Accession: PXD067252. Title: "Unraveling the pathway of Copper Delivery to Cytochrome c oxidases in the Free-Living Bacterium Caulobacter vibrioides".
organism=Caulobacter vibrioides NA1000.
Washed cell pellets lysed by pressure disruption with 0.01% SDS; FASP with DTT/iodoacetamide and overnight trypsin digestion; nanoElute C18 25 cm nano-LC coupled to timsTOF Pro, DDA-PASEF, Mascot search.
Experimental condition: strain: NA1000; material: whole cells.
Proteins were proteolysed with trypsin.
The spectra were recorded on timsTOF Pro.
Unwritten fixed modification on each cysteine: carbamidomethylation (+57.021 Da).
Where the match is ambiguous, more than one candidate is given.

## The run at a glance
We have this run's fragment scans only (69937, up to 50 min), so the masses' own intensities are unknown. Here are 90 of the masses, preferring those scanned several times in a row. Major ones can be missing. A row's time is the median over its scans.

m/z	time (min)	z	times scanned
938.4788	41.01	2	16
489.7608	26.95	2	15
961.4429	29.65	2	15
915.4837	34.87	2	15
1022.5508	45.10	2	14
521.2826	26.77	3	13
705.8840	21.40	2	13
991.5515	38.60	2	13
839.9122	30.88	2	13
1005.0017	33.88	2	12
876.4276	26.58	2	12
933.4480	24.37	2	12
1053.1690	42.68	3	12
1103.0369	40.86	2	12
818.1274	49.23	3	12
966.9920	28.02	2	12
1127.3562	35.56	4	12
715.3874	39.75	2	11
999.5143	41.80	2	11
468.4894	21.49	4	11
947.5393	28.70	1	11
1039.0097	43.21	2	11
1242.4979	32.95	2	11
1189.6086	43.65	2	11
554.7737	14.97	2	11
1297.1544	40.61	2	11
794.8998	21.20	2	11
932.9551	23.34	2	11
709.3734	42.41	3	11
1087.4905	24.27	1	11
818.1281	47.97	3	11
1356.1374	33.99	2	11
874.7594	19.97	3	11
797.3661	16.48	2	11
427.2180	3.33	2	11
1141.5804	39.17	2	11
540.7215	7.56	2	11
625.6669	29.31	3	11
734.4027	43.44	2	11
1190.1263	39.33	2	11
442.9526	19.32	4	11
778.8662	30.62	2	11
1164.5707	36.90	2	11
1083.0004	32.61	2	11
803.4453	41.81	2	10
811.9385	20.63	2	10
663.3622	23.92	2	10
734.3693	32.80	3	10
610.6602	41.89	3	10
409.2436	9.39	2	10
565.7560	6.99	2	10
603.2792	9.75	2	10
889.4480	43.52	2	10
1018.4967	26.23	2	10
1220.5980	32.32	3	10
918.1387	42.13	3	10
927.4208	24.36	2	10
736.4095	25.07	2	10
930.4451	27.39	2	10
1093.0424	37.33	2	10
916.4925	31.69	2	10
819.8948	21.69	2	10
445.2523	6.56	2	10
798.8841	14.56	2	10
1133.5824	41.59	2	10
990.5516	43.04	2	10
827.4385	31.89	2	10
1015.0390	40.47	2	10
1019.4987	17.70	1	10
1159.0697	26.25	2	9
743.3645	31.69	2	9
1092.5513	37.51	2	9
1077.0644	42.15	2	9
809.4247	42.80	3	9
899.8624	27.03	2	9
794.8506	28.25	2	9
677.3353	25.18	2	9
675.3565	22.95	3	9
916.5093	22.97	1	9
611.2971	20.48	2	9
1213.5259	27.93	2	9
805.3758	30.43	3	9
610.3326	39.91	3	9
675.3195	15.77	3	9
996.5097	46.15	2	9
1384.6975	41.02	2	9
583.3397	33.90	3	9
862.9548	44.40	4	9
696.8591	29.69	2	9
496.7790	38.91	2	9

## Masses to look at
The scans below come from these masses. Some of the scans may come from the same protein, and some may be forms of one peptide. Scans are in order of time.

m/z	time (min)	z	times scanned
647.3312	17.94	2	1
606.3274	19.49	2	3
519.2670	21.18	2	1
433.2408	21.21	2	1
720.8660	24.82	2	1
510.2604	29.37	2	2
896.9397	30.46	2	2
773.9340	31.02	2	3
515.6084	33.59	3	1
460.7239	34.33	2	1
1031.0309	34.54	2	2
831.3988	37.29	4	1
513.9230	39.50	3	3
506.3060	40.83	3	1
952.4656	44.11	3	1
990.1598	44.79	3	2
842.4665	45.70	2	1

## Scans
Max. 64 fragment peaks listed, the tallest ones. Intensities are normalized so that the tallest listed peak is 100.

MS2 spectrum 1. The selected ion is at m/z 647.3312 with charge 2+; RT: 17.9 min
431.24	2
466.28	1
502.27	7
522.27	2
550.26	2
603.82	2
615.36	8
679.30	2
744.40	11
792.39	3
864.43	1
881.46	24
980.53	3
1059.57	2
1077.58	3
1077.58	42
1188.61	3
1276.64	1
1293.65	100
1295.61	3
Assignments:
- 431.24: y4
- 502.27: y5
- 615.36: y6
- 744.40: y7
- 881.46: y8
- 980.53: y9
- 1077.58: y10
- 603.82: y11++
- 550.26: b5
- 679.30: b6
- 792.39: b7
- 864.43: y8-NH3
- 1059.57: y10-H2O
- 1188.61: y11-H2O
- 522.27: a5
- 1293.65: prec
Top candidate: SEPVHEIAAQGR 0.99
Source protein: TetR-family transcriptional regulator (CCNA_01248, A0A0H3C8Z6)

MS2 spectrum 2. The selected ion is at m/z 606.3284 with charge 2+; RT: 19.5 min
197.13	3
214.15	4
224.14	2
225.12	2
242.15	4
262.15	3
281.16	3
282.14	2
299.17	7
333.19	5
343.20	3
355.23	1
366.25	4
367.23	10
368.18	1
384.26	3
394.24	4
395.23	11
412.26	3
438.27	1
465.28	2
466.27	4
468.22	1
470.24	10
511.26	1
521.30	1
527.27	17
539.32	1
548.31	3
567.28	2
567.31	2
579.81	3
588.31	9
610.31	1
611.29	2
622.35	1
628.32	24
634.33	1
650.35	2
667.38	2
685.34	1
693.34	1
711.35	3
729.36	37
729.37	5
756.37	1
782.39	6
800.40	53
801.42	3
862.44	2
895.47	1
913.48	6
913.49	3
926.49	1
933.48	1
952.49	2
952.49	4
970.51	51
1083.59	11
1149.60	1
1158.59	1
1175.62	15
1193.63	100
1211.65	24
Assignments:
- 262.15: y2
- 333.19: y3
- 470.24: y4
- 527.27: y5
- 628.32: y6
- 729.36: y7
- 800.40: y8
- 913.49: y9
- 970.51: y10
- 1083.59: y11
- 242.15: b2
- 299.17: b3
- 412.26: b4
- 610.31: y6-H2O
- 611.29: y6-NH3
- 711.35: y7-H2O
- 782.39: y8-H2O
- 895.47: y9-H2O
- 952.49: y10-H2O
- 224.14: b2-H2O
- 225.12: b2-NH3
- 281.16: b3-H2O
- 282.14: b3-NH3
- 394.24: b4-H2O
- 395.23: b4-NH3
- 465.28: b5-H2O
- 466.27: b5-NH3
- 567.31: b6-NH3
- 667.38: b7-H2O
- 862.44: b9-NH3
- 933.48: b10-NH3
- 214.15: a2
- 384.26: a4
- 1211.65: prec
- 343.20: int. GLAT
- 355.23: int. LGLA
Top candidate: QLGLATTGHASR 0.99
Source protein: Zn-dependent protease family protein (CCNA_00311, A0A0H3C495)

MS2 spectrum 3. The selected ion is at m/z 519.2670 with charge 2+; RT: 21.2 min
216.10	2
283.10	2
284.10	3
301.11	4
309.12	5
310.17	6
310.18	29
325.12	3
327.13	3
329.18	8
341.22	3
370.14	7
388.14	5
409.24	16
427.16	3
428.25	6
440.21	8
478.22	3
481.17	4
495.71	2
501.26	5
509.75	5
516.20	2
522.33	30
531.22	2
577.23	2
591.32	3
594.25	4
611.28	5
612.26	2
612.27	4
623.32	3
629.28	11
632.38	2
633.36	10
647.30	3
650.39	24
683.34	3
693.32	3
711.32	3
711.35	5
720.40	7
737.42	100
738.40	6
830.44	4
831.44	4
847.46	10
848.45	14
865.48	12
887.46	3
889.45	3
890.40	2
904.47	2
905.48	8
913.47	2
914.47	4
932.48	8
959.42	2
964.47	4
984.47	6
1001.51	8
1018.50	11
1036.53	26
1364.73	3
Assignments:
- 310.18: y2
- 409.24: y3
- 522.33: y4
- 650.39: y5
- 737.42: y6
- 865.48: y7
- 301.11: b3
- 388.14: b4
- 516.20: b5
- 629.28: b6
- 633.36: y5-NH3
- 847.46: y7-H2O
- 848.45: y7-NH3
- 905.48: y8-NH3
- 283.10: b3-H2O
- 370.14: b4-H2O
- 611.28: b6-H2O
- 612.26: b6-NH3
- 216.10: int. QS
- 329.18: int. SQL
- 341.22: int. QLV
- 428.25: int. SQLV
Top candidate: DGQSQLVYK 0.99
Source protein: RNA-binding protein Hfq (hfq, B8GW92)

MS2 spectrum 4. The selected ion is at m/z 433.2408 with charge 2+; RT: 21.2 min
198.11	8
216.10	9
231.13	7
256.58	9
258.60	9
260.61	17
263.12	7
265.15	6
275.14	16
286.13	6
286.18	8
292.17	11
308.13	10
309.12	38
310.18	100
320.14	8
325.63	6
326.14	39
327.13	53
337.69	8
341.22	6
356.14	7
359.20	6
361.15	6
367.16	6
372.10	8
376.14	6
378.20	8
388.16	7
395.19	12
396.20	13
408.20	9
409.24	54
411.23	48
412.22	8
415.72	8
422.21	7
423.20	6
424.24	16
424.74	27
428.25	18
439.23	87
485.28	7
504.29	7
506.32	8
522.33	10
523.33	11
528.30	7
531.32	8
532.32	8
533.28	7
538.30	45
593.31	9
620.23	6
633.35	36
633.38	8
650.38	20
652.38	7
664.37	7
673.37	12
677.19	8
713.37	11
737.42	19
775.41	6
Relative to scan 3, this peptide measures about 172.05 Da lighter. Shared peaks include scan 3's y2, y3, y4, y5 and y6.
Assignments:
- 310.18: y2
- 409.24: y3
- 522.33: y4
- 650.38: y5
- 737.42: y6
- 216.10: b2
- 292.17: y2-H2O
- 633.35: y5-NH3
- 326.14: b3-H2O
- 327.13: b3-NH3
- 439.23: b4-H2O
- 538.30: b5-H2O
- 424.24: prec-H2O++
- 341.22: int. QLV
- 428.25: int. SQLV
- 504.29: int. QLVY
Top candidate: QSQLVYK 0.99
Source protein: RNA-binding protein Hfq (hfq, B8GW92)

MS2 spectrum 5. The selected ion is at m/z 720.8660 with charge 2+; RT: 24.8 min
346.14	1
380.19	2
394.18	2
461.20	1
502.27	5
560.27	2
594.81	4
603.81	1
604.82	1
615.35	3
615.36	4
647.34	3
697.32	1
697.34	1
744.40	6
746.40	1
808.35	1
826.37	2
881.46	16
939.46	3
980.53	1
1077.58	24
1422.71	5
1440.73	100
Compared with scan 1, the neutral mass is about 147.07 Da heavier. Shared peaks include that scan's y5, y6, y7, y8, y9, y10 and y11++. Shifted by that mass: that scan's b5 to 697.34 (b6 here), b6 to 826.37 (b7 here), b7 to 939.46 (b8 here).
Assignments:
- 502.27: y5
- 615.36: y6
- 744.40: y7
- 881.46: y8
- 980.53: y9
- 1077.58: y10
- 603.81: y11++
- 647.34: y12++
- 461.20: b4
- 560.27: b5
- 697.34: b6
- 826.37: b7
- 939.46: b8
- 594.81: y11-H2O++
- 346.14: b3-H2O
- 808.35: b7-H2O
- 1440.73: prec
- 380.19: int. HEI
Top candidate: FSEPVHEIAAQGR 0.99
Source protein: TetR-family transcriptional regulator (CCNA_01248, A0A0H3C8Z6)

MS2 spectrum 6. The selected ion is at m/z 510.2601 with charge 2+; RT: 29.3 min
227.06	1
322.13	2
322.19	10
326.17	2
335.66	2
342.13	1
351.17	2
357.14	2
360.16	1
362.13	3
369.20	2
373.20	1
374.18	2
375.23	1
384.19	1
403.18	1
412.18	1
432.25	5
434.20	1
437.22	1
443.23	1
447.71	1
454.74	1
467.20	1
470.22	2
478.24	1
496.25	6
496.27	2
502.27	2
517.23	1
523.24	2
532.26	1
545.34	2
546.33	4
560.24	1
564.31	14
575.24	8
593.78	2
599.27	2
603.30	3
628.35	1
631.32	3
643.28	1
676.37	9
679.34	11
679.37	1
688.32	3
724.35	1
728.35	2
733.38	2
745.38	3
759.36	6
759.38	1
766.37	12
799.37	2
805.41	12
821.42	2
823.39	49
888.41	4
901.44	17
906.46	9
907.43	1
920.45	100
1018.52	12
Assignments:
- 322.19: y2
- 564.31: y4
- 679.34: y5
- 766.37: y6
- 823.39: y7
- 920.45: y8
- 434.20: y3-NH3
- 357.14: int. PGSD
- 470.22: int. PGSDL
Top candidate: VPGSDLEFR 0.99
Source protein: Zn-dependent protease family protein (CCNA_00311, A0A0H3C495)

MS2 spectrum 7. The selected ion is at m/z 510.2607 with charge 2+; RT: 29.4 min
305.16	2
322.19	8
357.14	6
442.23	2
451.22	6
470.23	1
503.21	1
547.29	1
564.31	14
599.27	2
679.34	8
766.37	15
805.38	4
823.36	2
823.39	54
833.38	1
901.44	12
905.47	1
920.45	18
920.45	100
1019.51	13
The same precursor as scan 6 and at about the same time. Shared peaks include that scan's y2, y4, y5, y6, y7 and y8.
Assignments:
- 322.19: y2
- 451.22: y3
- 564.31: y4
- 679.34: y5
- 766.37: y6
- 823.39: y7
- 920.45: y8
- 305.16: y2-NH3
- 805.38: y7-H2O
- 1019.51: prec
- 357.14: int. PGSD
- 470.23: int. PGSDL
- 599.27: int. PGSDLE
Top candidate: VPGSDLEFR 0.99
Source protein: Zn-dependent protease family protein (CCNA_00311, A0A0H3C495)

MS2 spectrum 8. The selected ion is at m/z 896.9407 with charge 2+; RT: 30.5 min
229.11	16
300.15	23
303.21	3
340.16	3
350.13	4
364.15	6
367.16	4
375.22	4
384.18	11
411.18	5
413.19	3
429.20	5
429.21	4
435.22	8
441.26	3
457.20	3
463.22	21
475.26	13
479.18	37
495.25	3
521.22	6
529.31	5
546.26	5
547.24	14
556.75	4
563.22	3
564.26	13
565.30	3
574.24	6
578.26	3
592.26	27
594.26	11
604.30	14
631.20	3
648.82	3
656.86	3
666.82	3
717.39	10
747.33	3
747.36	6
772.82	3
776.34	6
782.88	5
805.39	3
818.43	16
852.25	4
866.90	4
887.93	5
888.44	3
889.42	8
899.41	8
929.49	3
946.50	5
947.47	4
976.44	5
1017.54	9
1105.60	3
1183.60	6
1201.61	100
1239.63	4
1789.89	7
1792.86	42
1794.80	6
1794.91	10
Assignments:
- 475.26: y4
- 604.30: y5
- 717.39: y6
- 818.43: y7
- 946.50: y8
- 1017.54: y9
- 1201.61: y11
- 747.36: y13++
- 782.88: y14++
- 229.11: b2
- 300.15: b3
- 463.22: b4
- 592.26: b5
- 776.34: b7
- 1183.60: y11-H2O
- 574.24: b5-H2O
- 435.22: a4
- 564.26: a5
- 887.93: prec-H2O++
- 1792.86: prec
- 350.13: int. DAY
- 479.18: int. DAYE
Top candidate: IDAYEPSAQTLETQAR 0.99
Source protein: Zn-dependent protease family protein (CCNA_00311, A0A0H3C495)

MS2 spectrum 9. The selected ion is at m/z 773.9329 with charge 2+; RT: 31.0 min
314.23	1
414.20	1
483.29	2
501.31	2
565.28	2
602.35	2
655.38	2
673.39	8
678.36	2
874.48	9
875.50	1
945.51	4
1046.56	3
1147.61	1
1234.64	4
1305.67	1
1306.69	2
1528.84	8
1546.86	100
Assignments:
- 565.28: y4
- 678.36: y5
- 874.48: y7
- 945.51: y8
- 1046.56: y9
- 1147.61: y10
- 1234.64: y11
- 1305.67: y12
- 501.31: b5
- 602.35: b6
- 673.39: b7
- 483.29: b5-H2O
- 655.38: b7-H2O
- 1546.86: prec
Top candidate: KIASTTAPVIFENR 0.99
Source protein: Zn-dependent protease family protein (CCNA_00311, A0A0H3C495)

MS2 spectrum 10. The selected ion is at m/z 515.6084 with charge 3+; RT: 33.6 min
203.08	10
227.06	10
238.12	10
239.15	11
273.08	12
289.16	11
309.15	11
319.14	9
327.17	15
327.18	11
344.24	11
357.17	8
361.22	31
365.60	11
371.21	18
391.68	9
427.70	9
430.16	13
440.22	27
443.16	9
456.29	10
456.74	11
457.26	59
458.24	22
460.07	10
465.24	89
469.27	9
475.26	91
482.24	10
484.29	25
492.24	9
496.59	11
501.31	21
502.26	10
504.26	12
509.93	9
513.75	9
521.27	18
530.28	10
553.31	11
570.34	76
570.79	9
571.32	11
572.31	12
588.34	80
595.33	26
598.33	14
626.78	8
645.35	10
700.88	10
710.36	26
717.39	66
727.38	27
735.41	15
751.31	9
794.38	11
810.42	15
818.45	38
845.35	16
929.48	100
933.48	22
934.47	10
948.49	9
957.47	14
Assignments:
- 361.22: y3
- 475.26: y4
- 588.34: y5
- 735.41: y6
- 818.45: y7
- 933.48: y8
- 371.21: b3
- 484.29: b4
- 727.38: b6
- 810.42: b7
- 957.47: b8
- 457.26: y4-H2O
- 458.24: y4-NH3
- 570.34: y5-H2O
- 571.32: y5-NH3
- 717.39: y6-H2O
- 239.15: b2-H2O
- 710.36: b6-NH3
- 456.29: a4
- 929.48: a8
- 509.93: prec-NH3+++
Top candidate: KQNLQDT(-18.01)FLNSVR 0.90
Source protein: RNA-binding protein Hfq (hfq, B8GW92)

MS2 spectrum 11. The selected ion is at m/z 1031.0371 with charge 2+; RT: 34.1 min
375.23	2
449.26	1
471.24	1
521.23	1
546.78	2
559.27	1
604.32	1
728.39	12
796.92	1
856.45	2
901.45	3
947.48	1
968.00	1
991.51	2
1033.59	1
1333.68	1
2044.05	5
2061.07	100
Assignments:
- 375.23: y3
- 728.39: y7
- 856.45: y8
- 796.92: y15++
- 991.51: b11
- 546.78: b12++
- 1333.68: b14
- 901.45: b19++
- 2061.07: prec
Top candidate: AGPSGVSAHNLTLQPGAQDLK 0.90
Source protein: Zn-dependent protease family protein (CCNA_00311, A0A0H3C495)

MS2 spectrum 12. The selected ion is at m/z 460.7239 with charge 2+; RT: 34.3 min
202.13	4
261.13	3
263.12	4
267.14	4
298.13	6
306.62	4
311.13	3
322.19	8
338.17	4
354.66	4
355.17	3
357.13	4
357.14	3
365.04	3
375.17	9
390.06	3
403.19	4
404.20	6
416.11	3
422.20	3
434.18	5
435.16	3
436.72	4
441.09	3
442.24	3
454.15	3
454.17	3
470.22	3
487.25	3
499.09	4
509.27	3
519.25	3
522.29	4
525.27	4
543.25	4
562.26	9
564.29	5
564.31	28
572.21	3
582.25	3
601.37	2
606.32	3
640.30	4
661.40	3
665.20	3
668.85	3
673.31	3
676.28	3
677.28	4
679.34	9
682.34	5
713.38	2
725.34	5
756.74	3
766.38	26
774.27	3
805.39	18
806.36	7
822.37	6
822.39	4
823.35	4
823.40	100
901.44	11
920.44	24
Compared with scan 6, this peptide measures about 99.07 Da lighter. The peaks in common include that scan's y2, y4, y5, y6 and y7.
Assignments:
- 322.19: y2
- 564.31: y4
- 679.34: y5
- 766.38: y6
- 823.40: y7
- 357.14: b4
- 805.39: y7-H2O
- 806.36: y7-NH3
- 920.44: prec
Top candidate: PGSDLEFR 0.90
Source protein: Zn-dependent protease family protein (CCNA_00311, A0A0H3C495)

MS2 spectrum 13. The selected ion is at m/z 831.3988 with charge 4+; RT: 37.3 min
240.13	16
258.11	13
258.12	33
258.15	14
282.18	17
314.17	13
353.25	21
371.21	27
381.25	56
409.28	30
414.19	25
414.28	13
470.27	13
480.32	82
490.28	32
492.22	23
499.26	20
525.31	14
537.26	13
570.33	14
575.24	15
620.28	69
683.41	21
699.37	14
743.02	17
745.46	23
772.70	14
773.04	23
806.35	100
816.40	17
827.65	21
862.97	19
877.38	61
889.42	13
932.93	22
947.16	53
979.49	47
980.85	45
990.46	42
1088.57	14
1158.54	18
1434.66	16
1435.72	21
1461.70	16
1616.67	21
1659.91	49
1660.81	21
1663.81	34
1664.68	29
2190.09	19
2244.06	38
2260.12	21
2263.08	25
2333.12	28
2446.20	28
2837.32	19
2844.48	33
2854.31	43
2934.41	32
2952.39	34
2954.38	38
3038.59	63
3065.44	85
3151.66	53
Assignments:
- 492.22: y4
- 620.28: y6
- 806.35: y8
- 877.38: y9
- 990.46: y10
- 2952.39: y31
- 3065.44: y32
- 258.12: b2
- 371.21: b3
- 470.27: b4
- 2333.12: b24
- 2446.20: b25
- 2934.41: y31-H2O
- 2244.06: b23-H2O
Top candidate: WALVTSDGFHGAHAATGHSISASAIAGEGAGMER 0.60; or anything else 0.40
Source protein: Zn-dependent protease family protein (CCNA_00311, A0A0H3C495), if the peptide is right

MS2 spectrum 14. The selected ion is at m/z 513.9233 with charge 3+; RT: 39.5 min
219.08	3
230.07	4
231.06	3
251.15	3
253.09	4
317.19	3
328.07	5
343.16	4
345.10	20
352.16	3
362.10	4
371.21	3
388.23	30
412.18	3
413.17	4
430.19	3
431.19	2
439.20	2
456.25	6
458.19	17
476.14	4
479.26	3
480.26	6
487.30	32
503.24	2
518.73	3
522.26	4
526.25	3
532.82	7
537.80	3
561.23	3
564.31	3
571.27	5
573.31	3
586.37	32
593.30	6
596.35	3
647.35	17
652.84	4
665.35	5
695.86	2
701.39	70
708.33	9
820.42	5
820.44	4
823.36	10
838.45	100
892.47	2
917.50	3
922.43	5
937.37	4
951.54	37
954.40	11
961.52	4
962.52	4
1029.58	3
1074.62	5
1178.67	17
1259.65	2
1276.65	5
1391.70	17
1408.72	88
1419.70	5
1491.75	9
Assignments:
- 317.19: y3
- 388.23: y4
- 487.30: y5
- 586.37: y6
- 701.39: y7
- 838.45: y8
- 951.54: y9
- 532.82: y10++
- 1178.67: y11
- 647.35: y12++
- 1408.72: y13
- 362.10: b3
- 476.14: b4
- 954.40: b8
- 820.44: y8-H2O
- 1391.70: y13-NH3
- 937.37: b8-NH3
- 518.73: b9-NH3++
- 219.08: a2
- 230.07: int. DN
- 231.06: int. DD
- 251.15: int. LH
- 253.09: int. HD
- 343.16: int. DNL
- 345.10: int. DDN
- 352.16: int. HDV
- 456.25: int. DNLL
- 458.19: int. DDNL
- 479.26: int. LLHD
Top candidate: MDDNLLHDVVAAAR 0.99
Source protein: Zn-dependent protease family protein (CCNA_00311, A0A0H3C495)

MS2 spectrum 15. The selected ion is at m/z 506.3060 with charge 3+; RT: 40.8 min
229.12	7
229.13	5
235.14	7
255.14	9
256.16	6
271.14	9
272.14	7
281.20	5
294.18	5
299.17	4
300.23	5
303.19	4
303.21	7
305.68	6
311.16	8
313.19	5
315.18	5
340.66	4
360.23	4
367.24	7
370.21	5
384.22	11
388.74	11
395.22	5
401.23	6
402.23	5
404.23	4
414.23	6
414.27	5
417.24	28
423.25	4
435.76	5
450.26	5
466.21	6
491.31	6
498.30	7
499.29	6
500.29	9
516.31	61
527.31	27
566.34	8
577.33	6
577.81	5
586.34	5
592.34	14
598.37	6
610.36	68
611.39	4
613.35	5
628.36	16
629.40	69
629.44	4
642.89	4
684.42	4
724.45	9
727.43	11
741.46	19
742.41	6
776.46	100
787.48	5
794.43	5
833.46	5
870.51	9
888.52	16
Assignments:
- 303.21: y3
- 417.24: y4
- 516.31: y5
- 629.40: y6
- 776.46: y7
- 388.74: y7++
- 414.23: b4
- 527.31: b5
- 628.36: b6
- 741.46: b7
- 888.52: b8
- 499.29: y5-NH3
- 642.89: y12-NH3++
- 299.17: b3-H2O
- 610.36: b6-H2O
- 305.68: b6-H2O++
- 870.51: b8-H2O
- 435.76: b8-H2O++
- 271.14: int. VNG
- 360.23: int. FLV
- 370.21: int. VNGV
Top candidate: SKTPLTIFLVNGVK 0.99
Source protein: RNA-binding protein Hfq (hfq, B8GW92)

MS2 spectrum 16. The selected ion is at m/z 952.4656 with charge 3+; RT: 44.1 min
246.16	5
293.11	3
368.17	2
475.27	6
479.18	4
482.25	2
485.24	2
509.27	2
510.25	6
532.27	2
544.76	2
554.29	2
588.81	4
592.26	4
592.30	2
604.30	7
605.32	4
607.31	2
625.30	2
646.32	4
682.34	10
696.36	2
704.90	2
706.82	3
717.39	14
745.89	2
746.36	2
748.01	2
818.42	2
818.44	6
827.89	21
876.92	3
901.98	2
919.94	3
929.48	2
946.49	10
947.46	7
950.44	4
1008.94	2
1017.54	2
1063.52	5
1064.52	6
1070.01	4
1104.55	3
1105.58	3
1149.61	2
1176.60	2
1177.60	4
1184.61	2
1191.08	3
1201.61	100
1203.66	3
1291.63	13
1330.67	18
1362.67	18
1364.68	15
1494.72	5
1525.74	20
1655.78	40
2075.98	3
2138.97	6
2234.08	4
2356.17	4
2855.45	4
Relative to scan 8, the neutral mass is about 1062.51 Da heavier. Shared peaks include that scan's y4, y5, y6, y7, y8, y9 and y11. Moved by the same mass: scan 8's b2 to 1291.63 (b12 here), b3 to 1362.67 (b13 here), b4 to 1525.74 (b14 here).
Assignments:
- 246.16: y2
- 475.27: y4
- 604.30: y5
- 717.39: y6
- 818.44: y7
- 946.49: y8
- 1017.54: y9
- 509.27: y9++
- 1104.55: y10
- 1201.61: y11
- 1330.67: y12
- 510.25: b5
- 607.31: b6
- 950.44: b9
- 1063.52: b10
- 532.27: b10++
- 1176.60: b11
- 588.81: b11++
- 1291.63: b12
- 646.32: b12++
- 1362.67: b13
- 1525.74: b14
- 827.89: b15++
- 919.94: b17++
- 2138.97: b20
- 1070.01: b20++
- 1191.08: b22++
- 929.48: y8-NH3
- 1184.61: y11-NH3
- 592.30: y11-H2O++
- 2234.08: b21-H2O
- 482.25: a5
- 293.11: int. YE
- 479.18: int. DAYE
- 485.24: int. PSAQT
- 554.29: int. PDLDL
- 1064.52: b10 M+1
Top candidate: AHGPFPDLDLIDAYEPSAQTLETQAR 0.99
Source protein: Zn-dependent protease family protein (CCNA_00311, A0A0H3C495)

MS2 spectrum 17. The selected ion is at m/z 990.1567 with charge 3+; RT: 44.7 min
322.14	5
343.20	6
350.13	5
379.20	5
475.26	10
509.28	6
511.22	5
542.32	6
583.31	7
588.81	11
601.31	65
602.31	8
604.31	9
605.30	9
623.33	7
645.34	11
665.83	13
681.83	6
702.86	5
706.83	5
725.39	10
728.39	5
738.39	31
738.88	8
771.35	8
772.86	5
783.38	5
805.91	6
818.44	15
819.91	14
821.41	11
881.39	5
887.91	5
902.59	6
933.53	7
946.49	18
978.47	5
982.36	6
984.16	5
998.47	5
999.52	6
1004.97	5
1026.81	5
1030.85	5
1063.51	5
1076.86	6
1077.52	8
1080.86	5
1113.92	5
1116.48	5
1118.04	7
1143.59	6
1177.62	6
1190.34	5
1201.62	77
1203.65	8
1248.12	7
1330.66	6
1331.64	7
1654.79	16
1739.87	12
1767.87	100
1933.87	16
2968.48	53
Compared with scan 16, the neutral mass is about 113.07 Da heavier. Recurring here: that scan's y4, y5, y7, y8, y9++, y11 and y12. Shifted by that mass, divided by the ion's charge: that scan's b5 to 623.33 (b6 here), b9 to 1063.51 (b10 here), b10++ to 588.81 (b11++ here), b11++ to 645.34 (b12++ here), b12++ to 702.86 (b13++ here).
Assignments:
- 475.26: y4
- 604.31: y5
- 818.44: y7
- 946.49: y8
- 509.28: y9++
- 1201.62: y11
- 601.31: y11++
- 1330.66: y12
- 665.83: y12++
- 379.20: b4
- 623.33: b6
- 1063.51: b10
- 588.81: b11++
- 645.34: b12++
- 702.86: b13++
- 738.39: b14++
- 819.91: b15++
- 1767.87: b16
- 999.52: y9-H2O
- 1118.04: b21-NH3++
- 1739.87: a16
- 984.16: prec-H2O+++
- 2968.48: prec
- 343.20: int. QTL
- 350.13: int. DAY
Top candidate: LAHGPFPDLDLIDAYEPSAQTLETQAR 0.99
Source protein: Zn-dependent protease family protein (CCNA_00311, A0A0H3C495)

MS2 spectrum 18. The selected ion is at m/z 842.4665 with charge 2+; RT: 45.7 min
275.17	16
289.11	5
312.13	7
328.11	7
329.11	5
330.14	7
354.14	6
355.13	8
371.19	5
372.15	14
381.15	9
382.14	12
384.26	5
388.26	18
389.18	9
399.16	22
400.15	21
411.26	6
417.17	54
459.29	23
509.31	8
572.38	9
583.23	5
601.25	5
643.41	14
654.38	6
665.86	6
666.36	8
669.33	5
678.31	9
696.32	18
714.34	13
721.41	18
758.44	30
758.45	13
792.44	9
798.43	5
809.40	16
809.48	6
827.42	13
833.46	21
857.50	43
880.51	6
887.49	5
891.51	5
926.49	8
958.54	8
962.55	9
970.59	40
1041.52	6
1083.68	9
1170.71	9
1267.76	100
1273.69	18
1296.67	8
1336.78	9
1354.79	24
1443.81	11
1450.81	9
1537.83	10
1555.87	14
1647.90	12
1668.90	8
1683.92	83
Assignments:
- 275.17: y3
- 388.26: y4
- 459.29: y5
- 572.38: y6
- 643.41: y7
- 758.44: y8
- 857.50: y9
- 970.59: y10
- 1083.68: y11
- 1170.71: y12
- 1267.76: y13
- 1354.79: y14
- 1555.87: y16
- 330.14: b4
- 417.17: b5
- 601.25: b7
- 714.34: b8
- 827.42: b9
- 926.49: b10
- 1041.52: b11
- 1296.67: b14
- 1537.83: b17
- 1336.78: y14-H2O
- 1450.81: y15-H2O
- 312.13: b4-H2O
- 399.16: b5-H2O
- 400.15: b5-NH3
- 809.40: b9-H2O
- 389.18: a5
- 833.46: prec-H2O++
- 1683.92: prec
- 289.11: int. SNS
- 371.19: int. DALA
- 411.26: int. PSLL
Top candidate: GASNSPSLLVDALAIAGK 0.99
Source protein: Zn-dependent protease family protein (CCNA_00311, A0A0H3C495)

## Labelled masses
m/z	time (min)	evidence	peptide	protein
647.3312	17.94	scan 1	SEPVHEIAAQGR	TetR-family transcriptional regulator (A0A0H3C8Z6)
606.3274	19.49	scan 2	QLGLATTGHASR	Zn-dependent protease family protein (A0A0H3C495)
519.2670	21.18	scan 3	DGQSQLVYK	hfq
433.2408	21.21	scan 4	QSQLVYK	hfq
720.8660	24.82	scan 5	FSEPVHEIAAQGR	TetR-family transcriptional regulator (A0A0H3C8Z6)
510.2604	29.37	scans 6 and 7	VPGSDLEFR	Zn-dependent protease family protein (A0A0H3C495)
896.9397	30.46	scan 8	IDAYEPSAQTLETQAR	Zn-dependent protease family protein (A0A0H3C495)
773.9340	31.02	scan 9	KIASTTAPVIFENR	Zn-dependent protease family protein (A0A0H3C495)
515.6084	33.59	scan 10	KQNLQDT(-18.01)FLNSVR	hfq
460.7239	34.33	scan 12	PGSDLEFR	Zn-dependent protease family protein (A0A0H3C495)
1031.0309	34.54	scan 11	AGPSGVSAHNLTLQPGAQDLK	Zn-dependent protease family protein (A0A0H3C495)
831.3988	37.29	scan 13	WALVTSDGFHGAHAATGHSISASAIAGEGAGMER (uncertain)	Zn-dependent protease family protein (A0A0H3C495), if the peptide is right
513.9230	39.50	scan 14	MDDNLLHDVVAAAR	Zn-dependent protease family protein (A0A0H3C495)
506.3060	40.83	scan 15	SKTPLTIFLVNGVK	hfq
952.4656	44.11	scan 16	AHGPFPDLDLIDAYEPSAQTLETQAR	Zn-dependent protease family protein (A0A0H3C495)
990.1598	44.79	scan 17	LAHGPFPDLDLIDAYEPSAQTLETQAR	Zn-dependent protease family protein (A0A0H3C495)
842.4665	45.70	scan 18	GASNSPSLLVDALAIAGK	Zn-dependent protease family protein (A0A0H3C495)

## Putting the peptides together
- Scans 1 and 5: 2 peptides of TetR-family transcriptional regulator (CCNA_01248, A0A0H3C8Z6). These scans cover residues 146-158 of its 211 residues.
- Scans 2, 6, 7, 8, 9, 11, 12, 14, 16, 17 and 18: 10 peptides of Zn-dependent protease family protein (CCNA_00311, A0A0H3C495). These scans cover residues 1-14, 102-128, 223-236, 321-332, 335-355 and 417-443 of its 443 residues. Scan 13 may belong here too.
- Scans 3, 4, 10 and 15: 4 peptides of RNA-binding protein Hfq (hfq, B8GW92). These scans cover residues 6-18, 20-33 and 51-59 of its 82 residues.